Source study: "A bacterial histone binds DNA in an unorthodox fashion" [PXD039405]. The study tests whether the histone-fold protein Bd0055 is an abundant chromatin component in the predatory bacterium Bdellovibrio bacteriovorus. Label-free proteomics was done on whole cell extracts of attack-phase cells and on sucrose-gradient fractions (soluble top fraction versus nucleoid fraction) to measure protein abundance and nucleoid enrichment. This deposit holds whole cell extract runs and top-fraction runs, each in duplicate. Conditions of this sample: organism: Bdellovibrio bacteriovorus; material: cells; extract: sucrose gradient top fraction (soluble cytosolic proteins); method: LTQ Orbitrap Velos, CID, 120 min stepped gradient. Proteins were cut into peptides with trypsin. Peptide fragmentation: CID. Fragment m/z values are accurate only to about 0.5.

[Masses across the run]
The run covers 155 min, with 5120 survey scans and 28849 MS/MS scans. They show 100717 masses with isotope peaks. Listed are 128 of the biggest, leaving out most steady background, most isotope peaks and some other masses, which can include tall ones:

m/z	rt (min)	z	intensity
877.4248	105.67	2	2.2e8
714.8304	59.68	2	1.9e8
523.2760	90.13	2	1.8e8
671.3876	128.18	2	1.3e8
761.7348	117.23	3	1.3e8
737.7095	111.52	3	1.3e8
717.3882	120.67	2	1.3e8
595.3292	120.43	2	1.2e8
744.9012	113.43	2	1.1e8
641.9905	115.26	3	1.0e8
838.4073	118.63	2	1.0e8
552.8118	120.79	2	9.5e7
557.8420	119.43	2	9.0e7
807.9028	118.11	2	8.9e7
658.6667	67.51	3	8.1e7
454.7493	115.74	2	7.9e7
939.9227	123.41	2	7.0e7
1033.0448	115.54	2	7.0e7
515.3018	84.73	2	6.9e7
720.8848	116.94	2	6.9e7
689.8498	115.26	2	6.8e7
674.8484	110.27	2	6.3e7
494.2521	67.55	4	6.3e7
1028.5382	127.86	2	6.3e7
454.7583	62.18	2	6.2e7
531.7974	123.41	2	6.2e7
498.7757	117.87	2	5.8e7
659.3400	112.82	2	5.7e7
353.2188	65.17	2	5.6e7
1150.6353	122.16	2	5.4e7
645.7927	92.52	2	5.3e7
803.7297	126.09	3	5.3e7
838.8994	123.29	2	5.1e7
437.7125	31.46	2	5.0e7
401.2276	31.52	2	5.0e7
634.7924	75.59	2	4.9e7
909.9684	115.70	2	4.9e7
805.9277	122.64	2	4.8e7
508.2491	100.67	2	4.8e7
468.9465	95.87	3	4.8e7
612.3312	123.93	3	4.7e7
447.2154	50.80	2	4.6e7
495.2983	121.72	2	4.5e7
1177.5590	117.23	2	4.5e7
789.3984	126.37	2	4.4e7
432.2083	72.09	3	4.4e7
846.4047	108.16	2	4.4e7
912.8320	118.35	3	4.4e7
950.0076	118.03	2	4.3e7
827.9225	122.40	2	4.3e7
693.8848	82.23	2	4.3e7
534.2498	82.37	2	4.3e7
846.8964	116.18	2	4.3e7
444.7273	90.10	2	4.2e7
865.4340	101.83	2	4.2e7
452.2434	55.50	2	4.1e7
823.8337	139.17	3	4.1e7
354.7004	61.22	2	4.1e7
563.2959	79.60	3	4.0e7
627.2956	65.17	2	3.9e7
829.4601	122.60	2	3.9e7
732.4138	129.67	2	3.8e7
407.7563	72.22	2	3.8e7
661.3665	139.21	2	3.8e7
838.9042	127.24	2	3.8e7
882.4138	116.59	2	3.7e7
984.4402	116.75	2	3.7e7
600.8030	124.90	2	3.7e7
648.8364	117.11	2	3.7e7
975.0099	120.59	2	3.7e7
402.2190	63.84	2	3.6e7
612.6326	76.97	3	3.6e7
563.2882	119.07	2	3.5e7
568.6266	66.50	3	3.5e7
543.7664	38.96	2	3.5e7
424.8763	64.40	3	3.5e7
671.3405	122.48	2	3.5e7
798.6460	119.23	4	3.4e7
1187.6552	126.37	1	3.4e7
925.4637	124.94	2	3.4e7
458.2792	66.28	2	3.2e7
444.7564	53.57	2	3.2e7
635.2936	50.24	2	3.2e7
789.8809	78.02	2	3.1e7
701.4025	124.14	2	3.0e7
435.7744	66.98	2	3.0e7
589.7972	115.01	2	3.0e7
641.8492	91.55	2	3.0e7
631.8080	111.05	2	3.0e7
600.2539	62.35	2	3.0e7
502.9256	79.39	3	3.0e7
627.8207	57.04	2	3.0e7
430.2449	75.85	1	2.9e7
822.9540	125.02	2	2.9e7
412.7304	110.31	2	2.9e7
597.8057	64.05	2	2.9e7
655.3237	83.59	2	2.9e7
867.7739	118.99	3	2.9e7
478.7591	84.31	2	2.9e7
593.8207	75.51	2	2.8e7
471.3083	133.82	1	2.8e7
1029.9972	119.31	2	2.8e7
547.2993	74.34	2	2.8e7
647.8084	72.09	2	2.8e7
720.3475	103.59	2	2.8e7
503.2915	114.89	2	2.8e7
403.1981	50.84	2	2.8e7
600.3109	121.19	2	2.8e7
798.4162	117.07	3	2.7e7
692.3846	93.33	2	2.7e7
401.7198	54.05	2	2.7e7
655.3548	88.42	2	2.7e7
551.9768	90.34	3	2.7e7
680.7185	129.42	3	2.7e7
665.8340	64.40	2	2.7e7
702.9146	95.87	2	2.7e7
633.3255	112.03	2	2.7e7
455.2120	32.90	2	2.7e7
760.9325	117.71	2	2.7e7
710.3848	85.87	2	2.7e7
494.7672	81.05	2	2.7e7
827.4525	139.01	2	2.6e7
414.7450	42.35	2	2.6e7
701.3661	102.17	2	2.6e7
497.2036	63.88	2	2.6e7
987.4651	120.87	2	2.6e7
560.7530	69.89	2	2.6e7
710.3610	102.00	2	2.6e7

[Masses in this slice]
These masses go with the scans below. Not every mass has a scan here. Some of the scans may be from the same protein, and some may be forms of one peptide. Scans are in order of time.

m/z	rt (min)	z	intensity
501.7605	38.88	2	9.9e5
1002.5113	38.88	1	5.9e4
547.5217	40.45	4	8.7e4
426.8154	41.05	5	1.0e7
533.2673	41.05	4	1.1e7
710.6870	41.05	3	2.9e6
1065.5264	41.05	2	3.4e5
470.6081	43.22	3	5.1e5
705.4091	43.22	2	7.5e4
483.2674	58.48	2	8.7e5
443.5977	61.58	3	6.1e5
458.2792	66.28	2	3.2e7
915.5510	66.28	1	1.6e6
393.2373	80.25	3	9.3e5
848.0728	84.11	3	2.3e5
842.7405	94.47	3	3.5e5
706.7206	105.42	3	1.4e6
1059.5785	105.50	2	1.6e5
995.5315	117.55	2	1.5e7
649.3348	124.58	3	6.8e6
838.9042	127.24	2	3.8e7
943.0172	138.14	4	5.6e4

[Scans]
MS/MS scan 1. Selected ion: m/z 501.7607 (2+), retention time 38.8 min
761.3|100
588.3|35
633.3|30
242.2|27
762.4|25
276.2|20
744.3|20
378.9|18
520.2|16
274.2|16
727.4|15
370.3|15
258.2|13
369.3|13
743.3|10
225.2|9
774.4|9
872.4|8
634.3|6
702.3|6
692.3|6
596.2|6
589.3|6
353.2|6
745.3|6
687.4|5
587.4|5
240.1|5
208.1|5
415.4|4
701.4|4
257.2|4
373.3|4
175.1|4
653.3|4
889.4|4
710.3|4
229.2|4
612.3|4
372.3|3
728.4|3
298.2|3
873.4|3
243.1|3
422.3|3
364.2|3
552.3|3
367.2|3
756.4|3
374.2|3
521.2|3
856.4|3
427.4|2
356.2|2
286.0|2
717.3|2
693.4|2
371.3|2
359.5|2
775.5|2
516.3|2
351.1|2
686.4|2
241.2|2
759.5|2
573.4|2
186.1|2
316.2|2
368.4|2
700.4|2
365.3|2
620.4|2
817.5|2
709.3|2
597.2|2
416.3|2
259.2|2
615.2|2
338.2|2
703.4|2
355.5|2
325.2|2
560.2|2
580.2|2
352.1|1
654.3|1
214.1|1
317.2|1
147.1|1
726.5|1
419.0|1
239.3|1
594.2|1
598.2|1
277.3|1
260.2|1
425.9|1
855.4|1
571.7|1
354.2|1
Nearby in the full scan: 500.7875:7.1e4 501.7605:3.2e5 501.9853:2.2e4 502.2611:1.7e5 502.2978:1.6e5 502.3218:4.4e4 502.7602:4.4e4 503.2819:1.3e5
Peak annotations:
| m/z | ion |
|---|---|
| 225.2 | b2-NH3 |
| 242.2 | b2 |
| 258.2 | y2-H2O |
| 276.2 | y2 |
| 353.2 | b3-NH3 |
| 354.2 | b3-NH3 13C |
| 370.3 | b3 |
| 371.3 | b3 13C |
| 520.2 | y4 |
| 521.2 | y4 13C |
| 612.3 | b5 |
| 633.3 | y5 |
| 634.3 | y5 13C |
| 710.3 | b6-NH3 |
| 727.4 | b6 |
| 728.4 | b6 13C |
| 743.3 | y6-H2O |
| 744.3 | y6-NH3 |
| 745.3 | y6-NH3 13C |
| 761.3 | y6 |
| 762.4 | y6 13C |
| 856.4 | b7 |
| 872.4 | y7-NH3 |
| 873.4 | y7-NH3 13C |
| 889.4 | y7 |
Call: LQQIEDEK [high]

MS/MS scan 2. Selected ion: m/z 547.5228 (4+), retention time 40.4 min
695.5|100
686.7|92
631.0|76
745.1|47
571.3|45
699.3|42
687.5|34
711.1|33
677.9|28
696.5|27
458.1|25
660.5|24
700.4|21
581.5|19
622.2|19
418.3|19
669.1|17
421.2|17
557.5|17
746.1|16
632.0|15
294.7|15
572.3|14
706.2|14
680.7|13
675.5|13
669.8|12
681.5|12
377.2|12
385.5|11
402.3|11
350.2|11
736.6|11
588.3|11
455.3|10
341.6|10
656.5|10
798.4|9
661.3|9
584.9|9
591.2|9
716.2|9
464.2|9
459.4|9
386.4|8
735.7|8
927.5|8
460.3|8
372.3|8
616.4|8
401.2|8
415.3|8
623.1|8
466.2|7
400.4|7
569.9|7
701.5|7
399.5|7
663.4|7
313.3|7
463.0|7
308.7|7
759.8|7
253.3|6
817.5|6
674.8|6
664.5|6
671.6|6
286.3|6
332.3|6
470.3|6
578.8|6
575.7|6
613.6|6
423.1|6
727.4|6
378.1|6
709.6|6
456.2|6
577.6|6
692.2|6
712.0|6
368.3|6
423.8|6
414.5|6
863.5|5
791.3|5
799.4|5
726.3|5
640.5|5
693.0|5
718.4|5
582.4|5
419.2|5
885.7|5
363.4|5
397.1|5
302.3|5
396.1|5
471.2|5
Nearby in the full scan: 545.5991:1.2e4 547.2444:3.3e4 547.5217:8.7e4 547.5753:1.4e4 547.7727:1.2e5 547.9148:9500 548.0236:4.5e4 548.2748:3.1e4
Peak annotations:
| m/z | ion |
|---|---|
| 350.2 | b6(2+) |
| 418.3 | y4 |
| 419.2 | y4 13C |
| 464.2 | b8(2+) or y11(3+) |
| 557.5 | y9(2+) |
| 571.3 | b5 |
| 572.3 | b5 13C |
| 631.0 | y10(2+) |
| 695.5 | y11(2+) |
| 699.3 | b6 |
| 700.4 | b6 13C |
| 745.1 | y12(2+) |
| 798.4 | b7 |
| 799.4 | b7 13C |
| 863.5 | y7 |
| 927.5 | b8 |
Call: IREGDQVEFHLH[Carbamidomethyl]NHPSSK [very low]; or IREGDQVEFH[Carbamidomethyl]LHNHPSSK [very low]; or IREGDQVEFHLHNH[Carbamidomethyl]PSSK [very low]

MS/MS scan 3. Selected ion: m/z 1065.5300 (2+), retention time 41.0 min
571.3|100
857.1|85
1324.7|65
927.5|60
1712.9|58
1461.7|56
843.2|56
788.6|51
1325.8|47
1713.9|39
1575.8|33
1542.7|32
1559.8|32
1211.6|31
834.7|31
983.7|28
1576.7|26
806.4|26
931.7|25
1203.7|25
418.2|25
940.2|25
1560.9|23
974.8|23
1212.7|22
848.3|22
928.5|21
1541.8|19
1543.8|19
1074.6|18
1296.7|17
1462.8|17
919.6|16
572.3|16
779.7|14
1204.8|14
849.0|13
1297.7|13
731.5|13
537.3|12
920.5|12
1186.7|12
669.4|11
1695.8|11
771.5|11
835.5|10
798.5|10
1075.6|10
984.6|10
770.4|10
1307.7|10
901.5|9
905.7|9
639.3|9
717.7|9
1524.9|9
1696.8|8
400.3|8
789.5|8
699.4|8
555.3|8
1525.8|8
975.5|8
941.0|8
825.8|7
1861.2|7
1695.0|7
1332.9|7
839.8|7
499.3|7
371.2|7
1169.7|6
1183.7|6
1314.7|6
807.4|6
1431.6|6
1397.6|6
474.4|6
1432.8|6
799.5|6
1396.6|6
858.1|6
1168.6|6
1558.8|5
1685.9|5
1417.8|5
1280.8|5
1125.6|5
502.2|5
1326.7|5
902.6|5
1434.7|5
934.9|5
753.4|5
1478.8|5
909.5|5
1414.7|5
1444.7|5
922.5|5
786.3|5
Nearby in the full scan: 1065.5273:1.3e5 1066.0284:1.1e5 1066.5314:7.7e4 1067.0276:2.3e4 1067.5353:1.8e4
Peak annotations:
| m/z | ion |
|---|---|
| 371.2 | a3 |
| 400.3 | y4-H2O |
| 418.2 | y4 |
| 537.3 | y5-H2O |
| 555.3 | y5 |
| 571.3 | b5 |
| 572.3 | b5 13C |
| 669.4 | y6 |
| 699.4 | b6 |
| 731.5 | b12(2+) |
| 770.4 | a7 |
| 771.5 | y13-H2O(2+) |
| 788.6 | b13(2+) |
| 798.5 | b7 |
| 799.5 | b7 13C |
| 806.4 | y7 |
| 807.4 | y7 13C |
| 857.1 | b14(2+) |
| 901.5 | y8-H2O |
| 905.7 | b15(2+) |
| 909.5 | b8-H2O |
| 919.6 | y8 |
| 920.5 | y8 13C |
| 927.5 | b8 |
| 928.5 | b8 13C |
| 1074.6 | b9 |
| 1075.6 | b9 13C |
| 1183.7 | a10 |
| 1203.7 | y10 |
| 1204.8 | y10 13C |
| 1211.6 | b10 |
| 1212.7 | b10 13C |
| 1296.7 | a11 |
| 1307.7 | b11-NH3 |
| 1314.7 | y11-H2O |
| 1324.7 | b11 |
| 1325.8 | b11 13C |
| 1414.7 | y12-NH3 |
| 1431.6 | y12 |
| 1432.8 | y12 13C |
| 1444.7 | b12-NH3 |
| 1461.7 | b12 |
| 1462.8 | b12 13C |
| 1541.8 | y13-H2O |
| 1558.8 | b13-NH3 |
| 1559.8 | y13 |
| 1560.9 | y13 13C |
| 1575.8 | b13 |
| 1576.7 | b13 13C |
| 1695.8 | b14-NH3 |
| 1696.8 | b14-NH3 13C |
| 1712.9 | b14 |
| 1713.9 | b14 13C |
Call: IREGDQVEFHLHNHPSSK [high]

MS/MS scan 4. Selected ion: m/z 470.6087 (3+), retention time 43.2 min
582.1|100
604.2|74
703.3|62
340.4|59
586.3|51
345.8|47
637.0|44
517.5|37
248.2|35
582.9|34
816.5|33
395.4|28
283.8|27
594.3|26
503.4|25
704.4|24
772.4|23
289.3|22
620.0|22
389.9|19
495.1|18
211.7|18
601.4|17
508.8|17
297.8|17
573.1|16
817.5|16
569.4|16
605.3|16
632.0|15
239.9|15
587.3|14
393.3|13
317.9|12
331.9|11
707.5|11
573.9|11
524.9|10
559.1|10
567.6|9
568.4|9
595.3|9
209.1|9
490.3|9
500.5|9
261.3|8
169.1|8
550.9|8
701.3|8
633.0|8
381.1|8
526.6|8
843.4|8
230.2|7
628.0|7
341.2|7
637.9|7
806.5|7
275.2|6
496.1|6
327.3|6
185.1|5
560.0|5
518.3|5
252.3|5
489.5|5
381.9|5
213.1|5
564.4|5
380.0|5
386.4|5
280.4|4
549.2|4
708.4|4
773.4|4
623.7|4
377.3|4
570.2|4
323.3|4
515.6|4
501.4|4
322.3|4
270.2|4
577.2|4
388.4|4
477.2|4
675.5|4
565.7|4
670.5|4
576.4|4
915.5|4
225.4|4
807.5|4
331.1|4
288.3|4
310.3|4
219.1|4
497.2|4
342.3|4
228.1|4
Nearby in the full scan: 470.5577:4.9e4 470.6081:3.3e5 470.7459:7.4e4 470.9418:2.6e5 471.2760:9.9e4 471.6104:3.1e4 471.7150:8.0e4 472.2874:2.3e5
Peak annotations:
| m/z | ion |
|---|---|
| 209.1 | b2 |
| 248.2 | y2 |
| 297.8 | b5(2+) |
| 477.2 | b4-H2O |
| 490.3 | y4 |
| 495.1 | b4 |
| 496.1 | b4 13C |
| 517.5 | b9(2+) |
| 577.2 | b5-NH3 |
| 582.1 | b10(2+) |
| 586.3 | y5-H2O |
| 587.3 | y5-H2O 13C |
| 594.3 | b5 |
| 595.3 | b5 13C |
| 601.4 | y10(2+) |
| 604.2 | y5 |
| 605.3 | y5 13C |
| 637.0 | y11(2+) |
| 703.3 | y6 |
| 704.4 | y6 13C |
| 707.5 | b6 |
| 708.4 | b6 13C |
| 806.5 | b7 |
| 807.5 | b7 13C |
| 816.5 | y7 |
| 817.5 | y7 13C |
| 915.5 | y8 |
Call: HATK[Carbamidomethyl]VIVNLETK [fairly high]

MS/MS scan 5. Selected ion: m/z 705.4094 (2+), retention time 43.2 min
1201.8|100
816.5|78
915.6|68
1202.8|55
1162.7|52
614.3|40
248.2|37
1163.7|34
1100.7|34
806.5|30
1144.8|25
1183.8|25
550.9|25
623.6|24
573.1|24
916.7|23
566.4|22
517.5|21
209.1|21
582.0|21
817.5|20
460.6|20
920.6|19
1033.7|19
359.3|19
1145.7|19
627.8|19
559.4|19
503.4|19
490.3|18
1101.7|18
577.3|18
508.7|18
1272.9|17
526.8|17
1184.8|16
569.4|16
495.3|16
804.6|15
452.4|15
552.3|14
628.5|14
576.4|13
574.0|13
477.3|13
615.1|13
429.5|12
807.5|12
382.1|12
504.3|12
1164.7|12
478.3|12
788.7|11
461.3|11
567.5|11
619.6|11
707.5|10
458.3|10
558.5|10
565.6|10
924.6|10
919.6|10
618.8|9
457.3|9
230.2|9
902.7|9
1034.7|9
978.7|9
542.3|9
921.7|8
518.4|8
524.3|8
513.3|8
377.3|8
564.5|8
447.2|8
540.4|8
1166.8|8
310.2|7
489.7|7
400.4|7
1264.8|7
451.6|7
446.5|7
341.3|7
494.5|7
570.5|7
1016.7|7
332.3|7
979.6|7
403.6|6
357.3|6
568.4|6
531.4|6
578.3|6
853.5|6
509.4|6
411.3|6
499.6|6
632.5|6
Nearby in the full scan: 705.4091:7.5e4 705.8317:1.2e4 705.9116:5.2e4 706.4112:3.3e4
Same neutral mass as scan 4, at another charge and at about the same time. Shared peaks include that scan's b2, b4, b6, b7, y2, y4, y7 and y8.
Peak annotations:
| m/z | ion |
|---|---|
| 209.1 | b2 |
| 230.2 | y2-H2O |
| 248.2 | y2 |
| 310.2 | b3 |
| 377.3 | y3 |
| 458.3 | y8(2+) |
| 477.3 | b4-H2O |
| 490.3 | y4 |
| 495.3 | b4 |
| 550.9 | y9(2+) |
| 566.4 | a5 |
| 576.4 | b5-H2O |
| 577.3 | b5-NH3 |
| 578.3 | b5-NH3 13C |
| 632.5 | b11(2+) |
| 707.5 | b6 |
| 806.5 | b7 |
| 807.5 | b7 13C |
| 816.5 | y7 |
| 817.5 | y7 13C |
| 915.6 | y8 |
| 916.7 | y8 13C |
| 920.6 | b8 |
| 921.7 | b8 13C |
| 1016.7 | b9-NH3 |
| 1033.7 | b9 |
| 1034.7 | b9 13C |
| 1100.7 | y9 |
| 1101.7 | y9 13C |
| 1144.8 | b10-H2O |
| 1162.7 | b10 |
| 1163.7 | b10 13C |
| 1183.8 | y10-H2O |
| 1184.8 | y10-H2O 13C |
| 1201.8 | y10 |
| 1202.8 | y10 13C |
| 1272.9 | y11 |
Call: HATK[Carbamidomethyl]VIVNLETK [fairly high]

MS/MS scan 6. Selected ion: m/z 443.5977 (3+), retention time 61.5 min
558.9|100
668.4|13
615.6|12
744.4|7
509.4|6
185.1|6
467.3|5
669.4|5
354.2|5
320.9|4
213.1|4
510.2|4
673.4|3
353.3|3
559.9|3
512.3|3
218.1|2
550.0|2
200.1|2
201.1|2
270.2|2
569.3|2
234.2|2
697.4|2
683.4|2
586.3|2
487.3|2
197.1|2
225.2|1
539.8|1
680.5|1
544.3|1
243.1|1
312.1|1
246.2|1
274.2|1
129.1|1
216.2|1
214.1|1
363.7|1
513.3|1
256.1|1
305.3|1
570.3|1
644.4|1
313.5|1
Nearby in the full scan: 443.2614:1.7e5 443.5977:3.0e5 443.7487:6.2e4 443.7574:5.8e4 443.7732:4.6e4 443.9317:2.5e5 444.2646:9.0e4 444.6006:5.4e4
Peak annotations: -
Call: no peptide assigned

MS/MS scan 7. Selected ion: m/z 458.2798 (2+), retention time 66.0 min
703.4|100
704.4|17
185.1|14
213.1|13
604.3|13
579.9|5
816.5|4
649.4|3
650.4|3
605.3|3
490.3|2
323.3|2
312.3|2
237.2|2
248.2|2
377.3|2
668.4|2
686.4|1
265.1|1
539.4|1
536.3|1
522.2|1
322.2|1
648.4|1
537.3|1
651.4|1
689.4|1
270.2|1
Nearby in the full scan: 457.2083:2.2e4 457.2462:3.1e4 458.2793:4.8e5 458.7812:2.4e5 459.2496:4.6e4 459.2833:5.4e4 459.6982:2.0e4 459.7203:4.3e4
Relative to scan 5, the neutral mass is about 494.26 Da lighter. Shared peaks include scan 5's y2, y3, y4 and y7. Moved by the same mass: scan 5's b6 to 213.1 (b2 here), b9 to 539.4 (b5 here), b10 to 668.4 (b6 here).
Peak annotations:
| m/z | ion |
|---|---|
| 185.1 | a2 |
| 213.1 | b2 |
| 248.2 | y2 |
| 377.3 | y3 |
| 490.3 | y4 |
| 539.4 | b5 |
| 604.3 | y5 |
| 605.3 | y5 13C |
| 668.4 | b6 |
| 703.4 | y6 |
| 704.4 | y6 13C |
| 816.5 | y7 |
Call: VIVNLETK [high]

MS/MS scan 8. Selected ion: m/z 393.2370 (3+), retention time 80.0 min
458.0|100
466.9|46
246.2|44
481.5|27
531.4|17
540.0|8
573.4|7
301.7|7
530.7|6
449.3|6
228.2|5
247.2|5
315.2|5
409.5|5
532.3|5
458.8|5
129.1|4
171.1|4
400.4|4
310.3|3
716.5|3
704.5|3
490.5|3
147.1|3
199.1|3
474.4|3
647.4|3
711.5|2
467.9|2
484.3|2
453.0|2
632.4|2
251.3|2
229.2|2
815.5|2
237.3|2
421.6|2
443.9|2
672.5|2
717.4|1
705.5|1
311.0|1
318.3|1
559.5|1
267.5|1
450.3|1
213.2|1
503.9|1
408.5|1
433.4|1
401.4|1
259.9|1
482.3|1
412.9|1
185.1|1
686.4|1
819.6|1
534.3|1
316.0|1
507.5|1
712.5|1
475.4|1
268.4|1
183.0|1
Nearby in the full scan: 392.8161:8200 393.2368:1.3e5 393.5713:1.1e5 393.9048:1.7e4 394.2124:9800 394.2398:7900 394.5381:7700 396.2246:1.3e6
Peak annotations:
| m/z | ion |
|---|---|
| 129.1 | y1-H2O |
| 147.1 | y1 |
| 171.1 | a2 |
| 199.1 | b2 |
| 228.2 | y2-H2O |
| 246.2 | y2 |
| 315.2 | b6-H2O(2+) |
| 449.3 | b4 |
| 450.3 | b4 13C |
| 458.0 | b9-H2O(2+) |
| 466.9 | b9(2+) |
| 474.4 | y4 |
| 475.4 | y4 13C |
| 481.5 | y9-H2O(2+) |
| 490.5 | y9(2+) |
| 531.4 | y5 |
| 532.3 | y5 13C |
| 540.0 | y10(2+) |
| 632.4 | y6 |
| 647.4 | b6 |
| 704.5 | b7 |
| 705.5 | b7 13C |
| 711.5 | y7-H2O |
| 712.5 | y7-H2O 13C |
Call: VVHLPTGIDVK [medium]; or VVHIPTGIDVK [very low]

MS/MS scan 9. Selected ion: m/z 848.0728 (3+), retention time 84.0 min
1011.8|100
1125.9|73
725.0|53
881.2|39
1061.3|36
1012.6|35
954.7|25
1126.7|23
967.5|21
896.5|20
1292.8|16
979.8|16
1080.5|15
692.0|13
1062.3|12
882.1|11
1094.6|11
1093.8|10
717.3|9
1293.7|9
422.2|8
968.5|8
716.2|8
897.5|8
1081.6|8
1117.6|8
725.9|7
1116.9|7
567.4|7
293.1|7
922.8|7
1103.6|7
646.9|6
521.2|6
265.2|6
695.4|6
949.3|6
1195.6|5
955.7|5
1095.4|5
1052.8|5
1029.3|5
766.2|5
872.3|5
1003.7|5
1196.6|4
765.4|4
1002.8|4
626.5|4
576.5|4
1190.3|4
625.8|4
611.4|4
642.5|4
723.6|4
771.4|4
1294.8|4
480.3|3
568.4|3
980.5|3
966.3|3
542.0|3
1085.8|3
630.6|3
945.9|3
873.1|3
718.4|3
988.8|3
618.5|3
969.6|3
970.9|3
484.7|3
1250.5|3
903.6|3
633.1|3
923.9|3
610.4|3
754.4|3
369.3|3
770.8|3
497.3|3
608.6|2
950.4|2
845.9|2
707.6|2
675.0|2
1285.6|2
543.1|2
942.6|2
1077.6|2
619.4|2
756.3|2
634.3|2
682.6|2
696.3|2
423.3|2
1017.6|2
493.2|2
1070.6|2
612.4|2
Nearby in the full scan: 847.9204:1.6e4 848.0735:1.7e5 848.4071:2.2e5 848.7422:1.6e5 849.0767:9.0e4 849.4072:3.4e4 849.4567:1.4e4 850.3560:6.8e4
Peak annotations:
| m/z | ion |
|---|---|
| 265.2 | a2 |
| 293.1 | b2 |
| 422.2 | b3 |
| 423.3 | b3 13C |
| 521.2 | b4 |
| 567.4 | y4 |
| 568.4 | y4 13C |
| 646.9 | y11(2+) |
| 695.4 | y5 |
| 696.3 | y5 13C |
| 725.0 | y12(2+) |
| 881.2 | y15(2+) |
| 896.5 | y7 |
| 897.5 | y7 13C |
| 954.7 | y16(2+) |
| 967.5 | y8 |
| 968.5 | y8 13C |
| 979.8 | b17-H2O(2+) |
| 1011.8 | y17(2+) |
| 1061.3 | y18(2+) |
| 1077.6 | b9-NH3 |
| 1080.5 | y9 |
| 1081.6 | y9 13C |
| 1125.9 | y19(2+) |
| 1195.6 | y10 |
| 1196.6 | y10 13C |
| 1292.8 | y11 |
| 1293.7 | y11 13C |
Call: YEEVNM[Oxidation]ALQRPDIASNQTQYR [high]

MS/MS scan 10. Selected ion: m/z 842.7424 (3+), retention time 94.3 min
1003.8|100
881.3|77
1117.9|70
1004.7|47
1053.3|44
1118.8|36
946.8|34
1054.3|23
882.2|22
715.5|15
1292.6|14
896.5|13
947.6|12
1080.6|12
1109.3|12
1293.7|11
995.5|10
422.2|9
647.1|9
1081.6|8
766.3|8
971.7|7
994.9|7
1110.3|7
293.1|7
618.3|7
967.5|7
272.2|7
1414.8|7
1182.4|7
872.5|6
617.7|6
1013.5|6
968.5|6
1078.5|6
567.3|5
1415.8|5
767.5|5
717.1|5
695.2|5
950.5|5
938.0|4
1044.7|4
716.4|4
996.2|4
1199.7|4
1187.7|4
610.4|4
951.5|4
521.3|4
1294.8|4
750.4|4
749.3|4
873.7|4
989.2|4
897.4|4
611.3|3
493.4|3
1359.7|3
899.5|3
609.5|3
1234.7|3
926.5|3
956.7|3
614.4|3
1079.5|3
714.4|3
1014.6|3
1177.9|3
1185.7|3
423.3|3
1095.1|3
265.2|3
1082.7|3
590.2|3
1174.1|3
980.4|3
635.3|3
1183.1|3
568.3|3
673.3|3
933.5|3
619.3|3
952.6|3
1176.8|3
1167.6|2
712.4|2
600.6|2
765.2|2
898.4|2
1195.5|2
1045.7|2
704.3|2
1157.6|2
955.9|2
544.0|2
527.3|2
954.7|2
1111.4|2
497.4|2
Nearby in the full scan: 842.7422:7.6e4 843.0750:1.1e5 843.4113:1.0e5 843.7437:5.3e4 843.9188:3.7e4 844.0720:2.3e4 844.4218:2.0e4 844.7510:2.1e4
Against scan 9, the neutral mass is about 15.99 Da lighter. Shared peaks include scan 9's y4, y7, y8, y9, y10, y11, y11(2+) and y15(2+). Shifted by that mass, divided by the ion's charge: that scan's y16(2+) to 946.8, y17(2+) to 1003.8, y18(2+) to 1053.3, y19(2+) to 1117.9.
Peak annotations:
| m/z | ion |
|---|---|
| 265.2 | a2 |
| 293.1 | b2 |
| 422.2 | b3 |
| 423.3 | b3 13C |
| 521.3 | b4 |
| 567.3 | y4 |
| 635.3 | b5 |
| 647.1 | y11(2+) |
| 749.3 | b6-NH3 |
| 766.3 | b6 |
| 767.5 | b6 13C |
| 881.3 | y15(2+) |
| 896.5 | y7 |
| 897.4 | y7 13C |
| 946.8 | y16(2+) |
| 967.5 | y8 |
| 980.4 | b17(2+) |
| 1003.8 | y17(2+) |
| 1053.3 | y18(2+) |
| 1078.5 | b9 |
| 1079.5 | b9 13C |
| 1080.6 | y9 |
| 1081.6 | y9 13C |
| 1095.1 | b19(2+) |
| 1109.3 | y19-NH3(2+) |
| 1117.9 | y19(2+) |
| 1195.5 | y10 |
| 1234.7 | b10 |
| 1292.6 | y11 |
| 1293.7 | y11 13C |
Call: YEEVNMALQRPDIASNQTQYR [high]

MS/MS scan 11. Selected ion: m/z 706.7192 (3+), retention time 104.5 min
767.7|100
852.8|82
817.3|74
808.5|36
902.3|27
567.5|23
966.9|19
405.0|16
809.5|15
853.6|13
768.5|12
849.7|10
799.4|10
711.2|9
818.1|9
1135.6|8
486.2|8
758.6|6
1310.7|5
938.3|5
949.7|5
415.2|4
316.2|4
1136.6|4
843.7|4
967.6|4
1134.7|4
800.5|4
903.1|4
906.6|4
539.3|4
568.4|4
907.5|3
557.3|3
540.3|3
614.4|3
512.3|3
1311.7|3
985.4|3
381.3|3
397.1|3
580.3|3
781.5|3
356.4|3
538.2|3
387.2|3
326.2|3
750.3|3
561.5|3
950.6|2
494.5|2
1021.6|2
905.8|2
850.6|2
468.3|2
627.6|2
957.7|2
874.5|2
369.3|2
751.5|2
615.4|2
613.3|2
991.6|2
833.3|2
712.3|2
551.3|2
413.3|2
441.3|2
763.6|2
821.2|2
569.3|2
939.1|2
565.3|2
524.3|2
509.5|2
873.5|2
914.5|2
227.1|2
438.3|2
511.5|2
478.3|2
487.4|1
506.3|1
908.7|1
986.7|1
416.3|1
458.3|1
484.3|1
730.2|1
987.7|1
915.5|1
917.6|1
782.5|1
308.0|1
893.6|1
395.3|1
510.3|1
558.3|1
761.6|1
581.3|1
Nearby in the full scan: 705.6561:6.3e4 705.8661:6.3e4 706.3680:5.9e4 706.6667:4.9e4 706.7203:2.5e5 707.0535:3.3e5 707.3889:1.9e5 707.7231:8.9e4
Peak annotations:
| m/z | ion |
|---|---|
| 316.2 | b3 |
| 405.0 | y7(2+) |
| 415.2 | b4 |
| 416.3 | b4 13C |
| 468.3 | b5-H2O |
| 486.2 | b5 |
| 487.4 | b5 13C |
| 557.3 | a6 |
| 567.5 | y10(2+) |
| 614.4 | y5 |
| 711.2 | y13(2+) |
| 767.7 | y14(2+) |
| 781.5 | b8-H2O |
| 782.5 | b8-H2O 13C |
| 799.4 | b8 |
| 800.5 | b8 13C |
| 808.5 | y7 |
| 809.5 | y7 13C |
| 817.3 | y15(2+) |
| 852.8 | y16(2+) |
| 902.3 | y17(2+) |
| 966.9 | y18(2+) |
| 985.4 | b10 |
| 1310.7 | b13 |
| 1311.7 | b13 13C |
Call: GEEVAVLTDAPEVPPPITRK [high]

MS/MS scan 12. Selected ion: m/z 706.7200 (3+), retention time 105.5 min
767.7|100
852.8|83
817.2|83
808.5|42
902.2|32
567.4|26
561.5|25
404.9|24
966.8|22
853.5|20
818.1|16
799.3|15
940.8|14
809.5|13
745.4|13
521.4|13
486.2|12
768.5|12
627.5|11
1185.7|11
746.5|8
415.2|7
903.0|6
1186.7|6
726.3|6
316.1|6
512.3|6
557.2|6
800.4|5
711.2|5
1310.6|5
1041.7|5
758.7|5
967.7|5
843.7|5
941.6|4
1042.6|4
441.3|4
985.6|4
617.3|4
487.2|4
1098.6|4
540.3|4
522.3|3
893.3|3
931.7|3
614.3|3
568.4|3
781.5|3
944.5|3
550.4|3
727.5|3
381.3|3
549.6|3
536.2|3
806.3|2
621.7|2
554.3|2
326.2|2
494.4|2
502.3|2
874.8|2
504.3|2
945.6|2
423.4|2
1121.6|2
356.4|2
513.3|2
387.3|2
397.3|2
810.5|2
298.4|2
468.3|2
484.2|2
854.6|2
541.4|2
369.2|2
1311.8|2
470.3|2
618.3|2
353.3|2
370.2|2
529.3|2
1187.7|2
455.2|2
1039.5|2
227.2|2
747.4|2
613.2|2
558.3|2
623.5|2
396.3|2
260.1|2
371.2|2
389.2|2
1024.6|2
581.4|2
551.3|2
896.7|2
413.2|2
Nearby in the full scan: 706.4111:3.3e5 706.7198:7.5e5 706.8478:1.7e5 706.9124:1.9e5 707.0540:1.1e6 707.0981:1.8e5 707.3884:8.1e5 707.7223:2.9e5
The same precursor as scan 11. The peaks in common include scan 11's y5, y7, y7(2+), y14(2+), y15(2+), y16(2+), y17(2+) and y18(2+).
Peak annotations:
| m/z | ion |
|---|---|
| 316.1 | b3 |
| 404.9 | y7(2+) |
| 415.2 | b4 |
| 486.2 | b5 |
| 487.2 | b5 13C |
| 567.4 | y10(2+) or b6-H2O |
| 614.3 | y5 |
| 767.7 | y14(2+) |
| 799.3 | b8 |
| 800.4 | b8 13C |
| 808.5 | y7 |
| 809.5 | y7 13C |
| 817.2 | y15(2+) |
| 852.8 | y16(2+) |
| 902.2 | y17(2+) |
| 966.8 | y18(2+) |
| 985.6 | b10 |
| 1310.6 | b13 |
| 1311.8 | b13 13C |
Call: GEEVAVLTDAPEVPPPITRK [high]

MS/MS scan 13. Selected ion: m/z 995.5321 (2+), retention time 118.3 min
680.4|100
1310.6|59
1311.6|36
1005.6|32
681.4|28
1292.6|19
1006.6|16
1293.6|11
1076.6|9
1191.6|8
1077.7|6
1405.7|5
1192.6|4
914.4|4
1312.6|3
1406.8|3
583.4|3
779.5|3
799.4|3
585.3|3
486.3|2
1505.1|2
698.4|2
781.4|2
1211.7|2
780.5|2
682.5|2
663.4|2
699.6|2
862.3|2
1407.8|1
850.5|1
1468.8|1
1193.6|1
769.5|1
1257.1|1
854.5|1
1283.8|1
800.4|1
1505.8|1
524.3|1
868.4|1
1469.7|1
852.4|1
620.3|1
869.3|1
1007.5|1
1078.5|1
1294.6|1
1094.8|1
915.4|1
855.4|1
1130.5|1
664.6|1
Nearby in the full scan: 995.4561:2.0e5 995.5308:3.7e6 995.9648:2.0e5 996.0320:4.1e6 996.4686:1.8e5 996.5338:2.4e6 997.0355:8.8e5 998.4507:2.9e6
Against scan 11, this peptide measures about 128.09 Da lighter. Shared peaks include that scan's b8 and b13. Shifted by that mass: that scan's y7 to 680.4 (y6 here).
Peak annotations:
| m/z | ion |
|---|---|
| 583.4 | y5 |
| 585.3 | b6 |
| 680.4 | y6 |
| 681.4 | y6 13C |
| 698.4 | b7 |
| 779.5 | y7 |
| 780.5 | y7 13C |
| 799.4 | b8 |
| 800.4 | b8 13C |
| 914.4 | b9 |
| 915.4 | b9 13C |
| 1005.6 | y9 |
| 1006.6 | y9 13C |
| 1076.6 | y10 |
| 1077.7 | y10 13C |
| 1191.6 | y11 |
| 1192.6 | y11 13C |
| 1292.6 | y12 or b13-H2O |
| 1310.6 | b13 |
| 1311.6 | b13 13C |
| 1405.7 | y13 |
| 1406.8 | y13 13C |
Call: GEEVAVLTDAPEVPPPITR [high]

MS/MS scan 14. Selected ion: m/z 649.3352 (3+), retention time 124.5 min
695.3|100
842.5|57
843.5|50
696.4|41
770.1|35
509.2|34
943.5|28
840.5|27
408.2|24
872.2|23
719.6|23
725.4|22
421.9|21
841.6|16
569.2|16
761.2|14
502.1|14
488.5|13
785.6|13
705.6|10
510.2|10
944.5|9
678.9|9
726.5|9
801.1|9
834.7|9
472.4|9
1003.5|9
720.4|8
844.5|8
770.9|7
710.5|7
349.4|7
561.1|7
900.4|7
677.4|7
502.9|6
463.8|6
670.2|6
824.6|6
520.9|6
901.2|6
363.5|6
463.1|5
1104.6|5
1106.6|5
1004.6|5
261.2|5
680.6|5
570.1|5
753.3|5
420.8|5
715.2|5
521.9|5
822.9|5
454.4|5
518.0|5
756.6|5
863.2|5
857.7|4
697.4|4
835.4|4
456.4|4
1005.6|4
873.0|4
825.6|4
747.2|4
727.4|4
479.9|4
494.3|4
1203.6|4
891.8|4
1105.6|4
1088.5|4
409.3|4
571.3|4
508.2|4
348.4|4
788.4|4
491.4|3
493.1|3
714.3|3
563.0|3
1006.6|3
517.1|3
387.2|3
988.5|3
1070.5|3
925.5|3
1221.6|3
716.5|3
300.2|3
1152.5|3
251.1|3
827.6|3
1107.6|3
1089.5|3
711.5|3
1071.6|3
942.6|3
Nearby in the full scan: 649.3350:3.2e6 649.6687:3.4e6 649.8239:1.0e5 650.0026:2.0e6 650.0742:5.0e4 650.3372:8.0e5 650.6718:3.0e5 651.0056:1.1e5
Peak annotations:
| m/z | ion |
|---|---|
| 261.2 | y3 |
| 408.2 | y4 |
| 409.3 | y4 13C |
| 421.9 | y7(2+) |
| 472.4 | y8(2+) |
| 502.1 | b9(2+) |
| 509.2 | y5 |
| 510.2 | y5 13C |
| 569.2 | b5 |
| 570.1 | b5 13C |
| 695.3 | y6 |
| 696.4 | y6 13C |
| 719.6 | b12(2+) |
| 725.4 | b7 |
| 726.5 | b7 13C |
| 761.2 | b13-H2O(2+) |
| 770.1 | b13(2+) |
| 834.7 | b14-H2O(2+) |
| 840.5 | b8 |
| 841.6 | b8 13C |
| 842.5 | y7 |
| 872.2 | b15(2+) |
| 900.4 | b16(2+) |
| 943.5 | y8 |
| 944.5 | y8 13C |
| 1003.5 | b9 |
| 1004.6 | b9 13C |
| 1104.6 | b10 |
| 1105.6 | b10 13C |
| 1106.6 | y9 |
| 1107.6 | y9 13C |
| 1221.6 | y10 |
Call: LRLADGVDYTFWTFGGK [high]

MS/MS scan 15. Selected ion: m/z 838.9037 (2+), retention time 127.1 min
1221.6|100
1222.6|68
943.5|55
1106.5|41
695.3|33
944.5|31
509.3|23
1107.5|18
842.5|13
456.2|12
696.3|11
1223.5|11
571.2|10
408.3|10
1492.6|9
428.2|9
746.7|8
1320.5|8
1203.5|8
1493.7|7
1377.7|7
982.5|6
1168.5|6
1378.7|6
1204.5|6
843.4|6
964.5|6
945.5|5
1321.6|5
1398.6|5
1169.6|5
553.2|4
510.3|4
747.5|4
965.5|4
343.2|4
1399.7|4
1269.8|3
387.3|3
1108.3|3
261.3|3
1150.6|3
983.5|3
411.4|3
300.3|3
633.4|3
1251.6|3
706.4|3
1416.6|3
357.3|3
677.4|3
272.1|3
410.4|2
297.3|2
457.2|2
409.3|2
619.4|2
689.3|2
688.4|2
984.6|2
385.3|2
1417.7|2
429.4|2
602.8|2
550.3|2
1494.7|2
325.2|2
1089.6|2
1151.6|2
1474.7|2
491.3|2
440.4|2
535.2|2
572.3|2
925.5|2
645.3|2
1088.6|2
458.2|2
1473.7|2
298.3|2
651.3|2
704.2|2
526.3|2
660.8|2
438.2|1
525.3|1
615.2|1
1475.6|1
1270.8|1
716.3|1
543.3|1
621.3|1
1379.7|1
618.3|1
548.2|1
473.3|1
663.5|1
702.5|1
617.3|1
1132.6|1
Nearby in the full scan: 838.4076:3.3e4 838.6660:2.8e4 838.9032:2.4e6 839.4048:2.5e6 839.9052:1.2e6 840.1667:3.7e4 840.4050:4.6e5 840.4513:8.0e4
Compared with scan 14, the neutral mass is about 269.19 Da lighter. Recurring here: that scan's y3, y4, y5, y6, y7, y8, y9 and y10. Moved by the same mass: that scan's b5 to 300.3 (b3 here), b7 to 456.2 (b5 here), b8 to 571.2 (b6 here).
Peak annotations:
| m/z | ion |
|---|---|
| 261.3 | y3 |
| 272.1 | a3 |
| 300.3 | b3 |
| 357.3 | b4 |
| 408.3 | y4 |
| 409.3 | y4 13C |
| 428.2 | a5 |
| 456.2 | b5 |
| 457.2 | b5 13C |
| 509.3 | y5 |
| 510.3 | y5 13C |
| 553.2 | b6-H2O |
| 571.2 | b6 |
| 572.3 | b6 13C |
| 677.4 | y6-H2O |
| 689.3 | y12(2+) |
| 695.3 | y6 |
| 696.3 | y6 13C |
| 706.4 | a7 |
| 746.7 | y13(2+) |
| 842.5 | y7 |
| 843.4 | y7 13C |
| 943.5 | y8 |
| 944.5 | y8 13C |
| 964.5 | b9-H2O |
| 965.5 | b9-H2O 13C |
| 982.5 | b9 |
| 983.5 | b9 13C |
| 1106.5 | y9 |
| 1107.5 | y9 13C |
| 1150.6 | b10-H2O |
| 1151.6 | b10-H2O 13C |
| 1168.5 | b10 |
| 1169.6 | b10 13C |
| 1203.5 | y10-H2O |
| 1221.6 | y10 |
| 1222.6 | y10 13C |
| 1251.6 | b11-H2O |
| 1320.5 | y11 |
| 1321.6 | y11 13C |
| 1377.7 | y12 |
| 1378.7 | y12 13C |
| 1398.6 | b12-H2O |
| 1416.6 | b12 |
| 1417.7 | b12 13C |
| 1473.7 | b13 |
| 1492.6 | y13 |
| 1493.7 | y13 13C |
Call: LADGVDYTFWTFGGK [high]

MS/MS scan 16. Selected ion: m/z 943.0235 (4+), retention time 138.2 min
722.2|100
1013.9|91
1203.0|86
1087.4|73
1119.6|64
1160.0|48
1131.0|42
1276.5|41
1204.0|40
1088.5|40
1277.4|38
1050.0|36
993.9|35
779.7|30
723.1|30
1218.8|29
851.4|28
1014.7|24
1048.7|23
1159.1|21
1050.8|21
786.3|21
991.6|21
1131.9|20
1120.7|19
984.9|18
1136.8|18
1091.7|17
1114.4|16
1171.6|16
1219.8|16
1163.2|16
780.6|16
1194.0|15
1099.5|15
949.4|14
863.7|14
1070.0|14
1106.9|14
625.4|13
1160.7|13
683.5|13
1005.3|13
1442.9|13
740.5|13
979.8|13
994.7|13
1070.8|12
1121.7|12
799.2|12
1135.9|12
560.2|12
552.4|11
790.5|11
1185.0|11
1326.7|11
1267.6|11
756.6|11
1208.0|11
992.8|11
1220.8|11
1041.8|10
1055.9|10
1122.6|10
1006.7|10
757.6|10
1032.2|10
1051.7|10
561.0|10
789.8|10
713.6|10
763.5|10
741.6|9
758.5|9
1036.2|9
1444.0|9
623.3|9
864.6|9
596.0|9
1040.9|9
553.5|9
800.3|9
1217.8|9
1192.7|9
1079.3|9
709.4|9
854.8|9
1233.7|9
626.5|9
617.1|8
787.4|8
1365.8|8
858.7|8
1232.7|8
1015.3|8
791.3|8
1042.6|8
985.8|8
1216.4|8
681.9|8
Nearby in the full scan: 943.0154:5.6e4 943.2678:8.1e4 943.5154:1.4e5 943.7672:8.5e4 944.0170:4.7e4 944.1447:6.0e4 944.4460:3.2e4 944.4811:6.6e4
Peak annotations:
| m/z | ion |
|---|---|
| 683.5 | b12(2+) |
| 722.2 | y13(2+) |
| 763.5 | b7 |
| 949.4 | y17(2+) |
| 991.6 | b9 |
| 992.8 | b9 13C |
| 993.9 | b18(2+) |
| 1013.9 | y18(2+) |
| 1048.7 | y9 |
| 1050.0 | b19(2+) |
| 1087.4 | y19(2+) |
| 1106.9 | b20(2+) |
| 1119.6 | y10 or b10 |
| 1131.0 | y20(2+) |
| 1159.1 | y21(2+) |
| 1203.0 | y22(2+) |
| 1218.8 | b11 |
| 1219.8 | b11 13C |
| 1232.7 | y11 |
| 1276.5 | y23(2+) |
| 1365.8 | b12 |
| 1442.9 | y13 |
| 1444.0 | y13 13C |
Call: IGLTIHQLDQVM[Oxidation]SGSFELLIDPLIANFQAEALKK [fairly high]

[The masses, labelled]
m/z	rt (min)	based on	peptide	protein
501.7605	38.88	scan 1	LQQIEDEK	prfA
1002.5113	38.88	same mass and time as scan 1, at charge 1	LQQIEDEK	prfA
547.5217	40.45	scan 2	IREGDQVEFHLH[Carbamidomethyl]NHPSSK (only a guess)	Copper-containing nitrite reductase (Q6MK08), if the peptide is right
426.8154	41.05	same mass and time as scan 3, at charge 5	IREGDQVEFHLHNHPSSK	Copper-containing nitrite reductase (Q6MK08)
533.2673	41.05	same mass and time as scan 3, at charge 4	IREGDQVEFHLHNHPSSK	Copper-containing nitrite reductase (Q6MK08)
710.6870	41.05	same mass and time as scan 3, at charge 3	IREGDQVEFHLHNHPSSK	Copper-containing nitrite reductase (Q6MK08)
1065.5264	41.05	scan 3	IREGDQVEFHLHNHPSSK	Copper-containing nitrite reductase (Q6MK08)
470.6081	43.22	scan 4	HATK[Carbamidomethyl]VIVNLETK	Copper-containing nitrite reductase (Q6MK08)
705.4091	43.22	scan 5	HATK[Carbamidomethyl]VIVNLETK	Copper-containing nitrite reductase (Q6MK08)
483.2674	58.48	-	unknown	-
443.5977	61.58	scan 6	unknown	-
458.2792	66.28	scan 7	VIVNLETK	Copper-containing nitrite reductase (Q6MK08)
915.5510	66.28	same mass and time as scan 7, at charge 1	VIVNLETK	Copper-containing nitrite reductase (Q6MK08)
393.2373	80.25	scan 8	VVHLPTGIDVK (I or L uncertain)	prfA
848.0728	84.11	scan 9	YEEVNM[Oxidation]ALQRPDIASNQTQYR	prfA
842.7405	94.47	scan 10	YEEVNMALQRPDIASNQTQYR	prfA
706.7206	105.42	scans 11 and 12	GEEVAVLTDAPEVPPPITRK	Copper-containing nitrite reductase (Q6MK08)
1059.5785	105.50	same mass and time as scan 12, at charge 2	GEEVAVLTDAPEVPPPITRK	Copper-containing nitrite reductase (Q6MK08)
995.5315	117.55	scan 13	GEEVAVLTDAPEVPPPITR	Copper-containing nitrite reductase (Q6MK08)
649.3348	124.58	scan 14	LRLADGVDYTFWTFGGK	Copper-containing nitrite reductase (Q6MK08)
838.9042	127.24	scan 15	LADGVDYTFWTFGGK	Copper-containing nitrite reductase (Q6MK08)
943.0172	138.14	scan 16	IGLTIHQLDQVM[Oxidation]SGSFELLIDPLIANFQAEALKK	prfA

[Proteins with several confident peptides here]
- Scans 1, 8, 9, 10 and 16: 4 peptides of Peptide chain release factor 1 (prfA, Q6MRK9). These scans cover residues 12-32, 244-254, 276-283 and 320-353 of its 357 residues.
- Scans 3, 4, 5, 7, 11, 12, 13, 14 and 15: 7 peptides of Copper-containing nitrite reductase (Bd2608, Q6MK08). These scans cover residues 30-61, 65-81 and 89-106 of its 471 residues. Scan 2 may belong here too.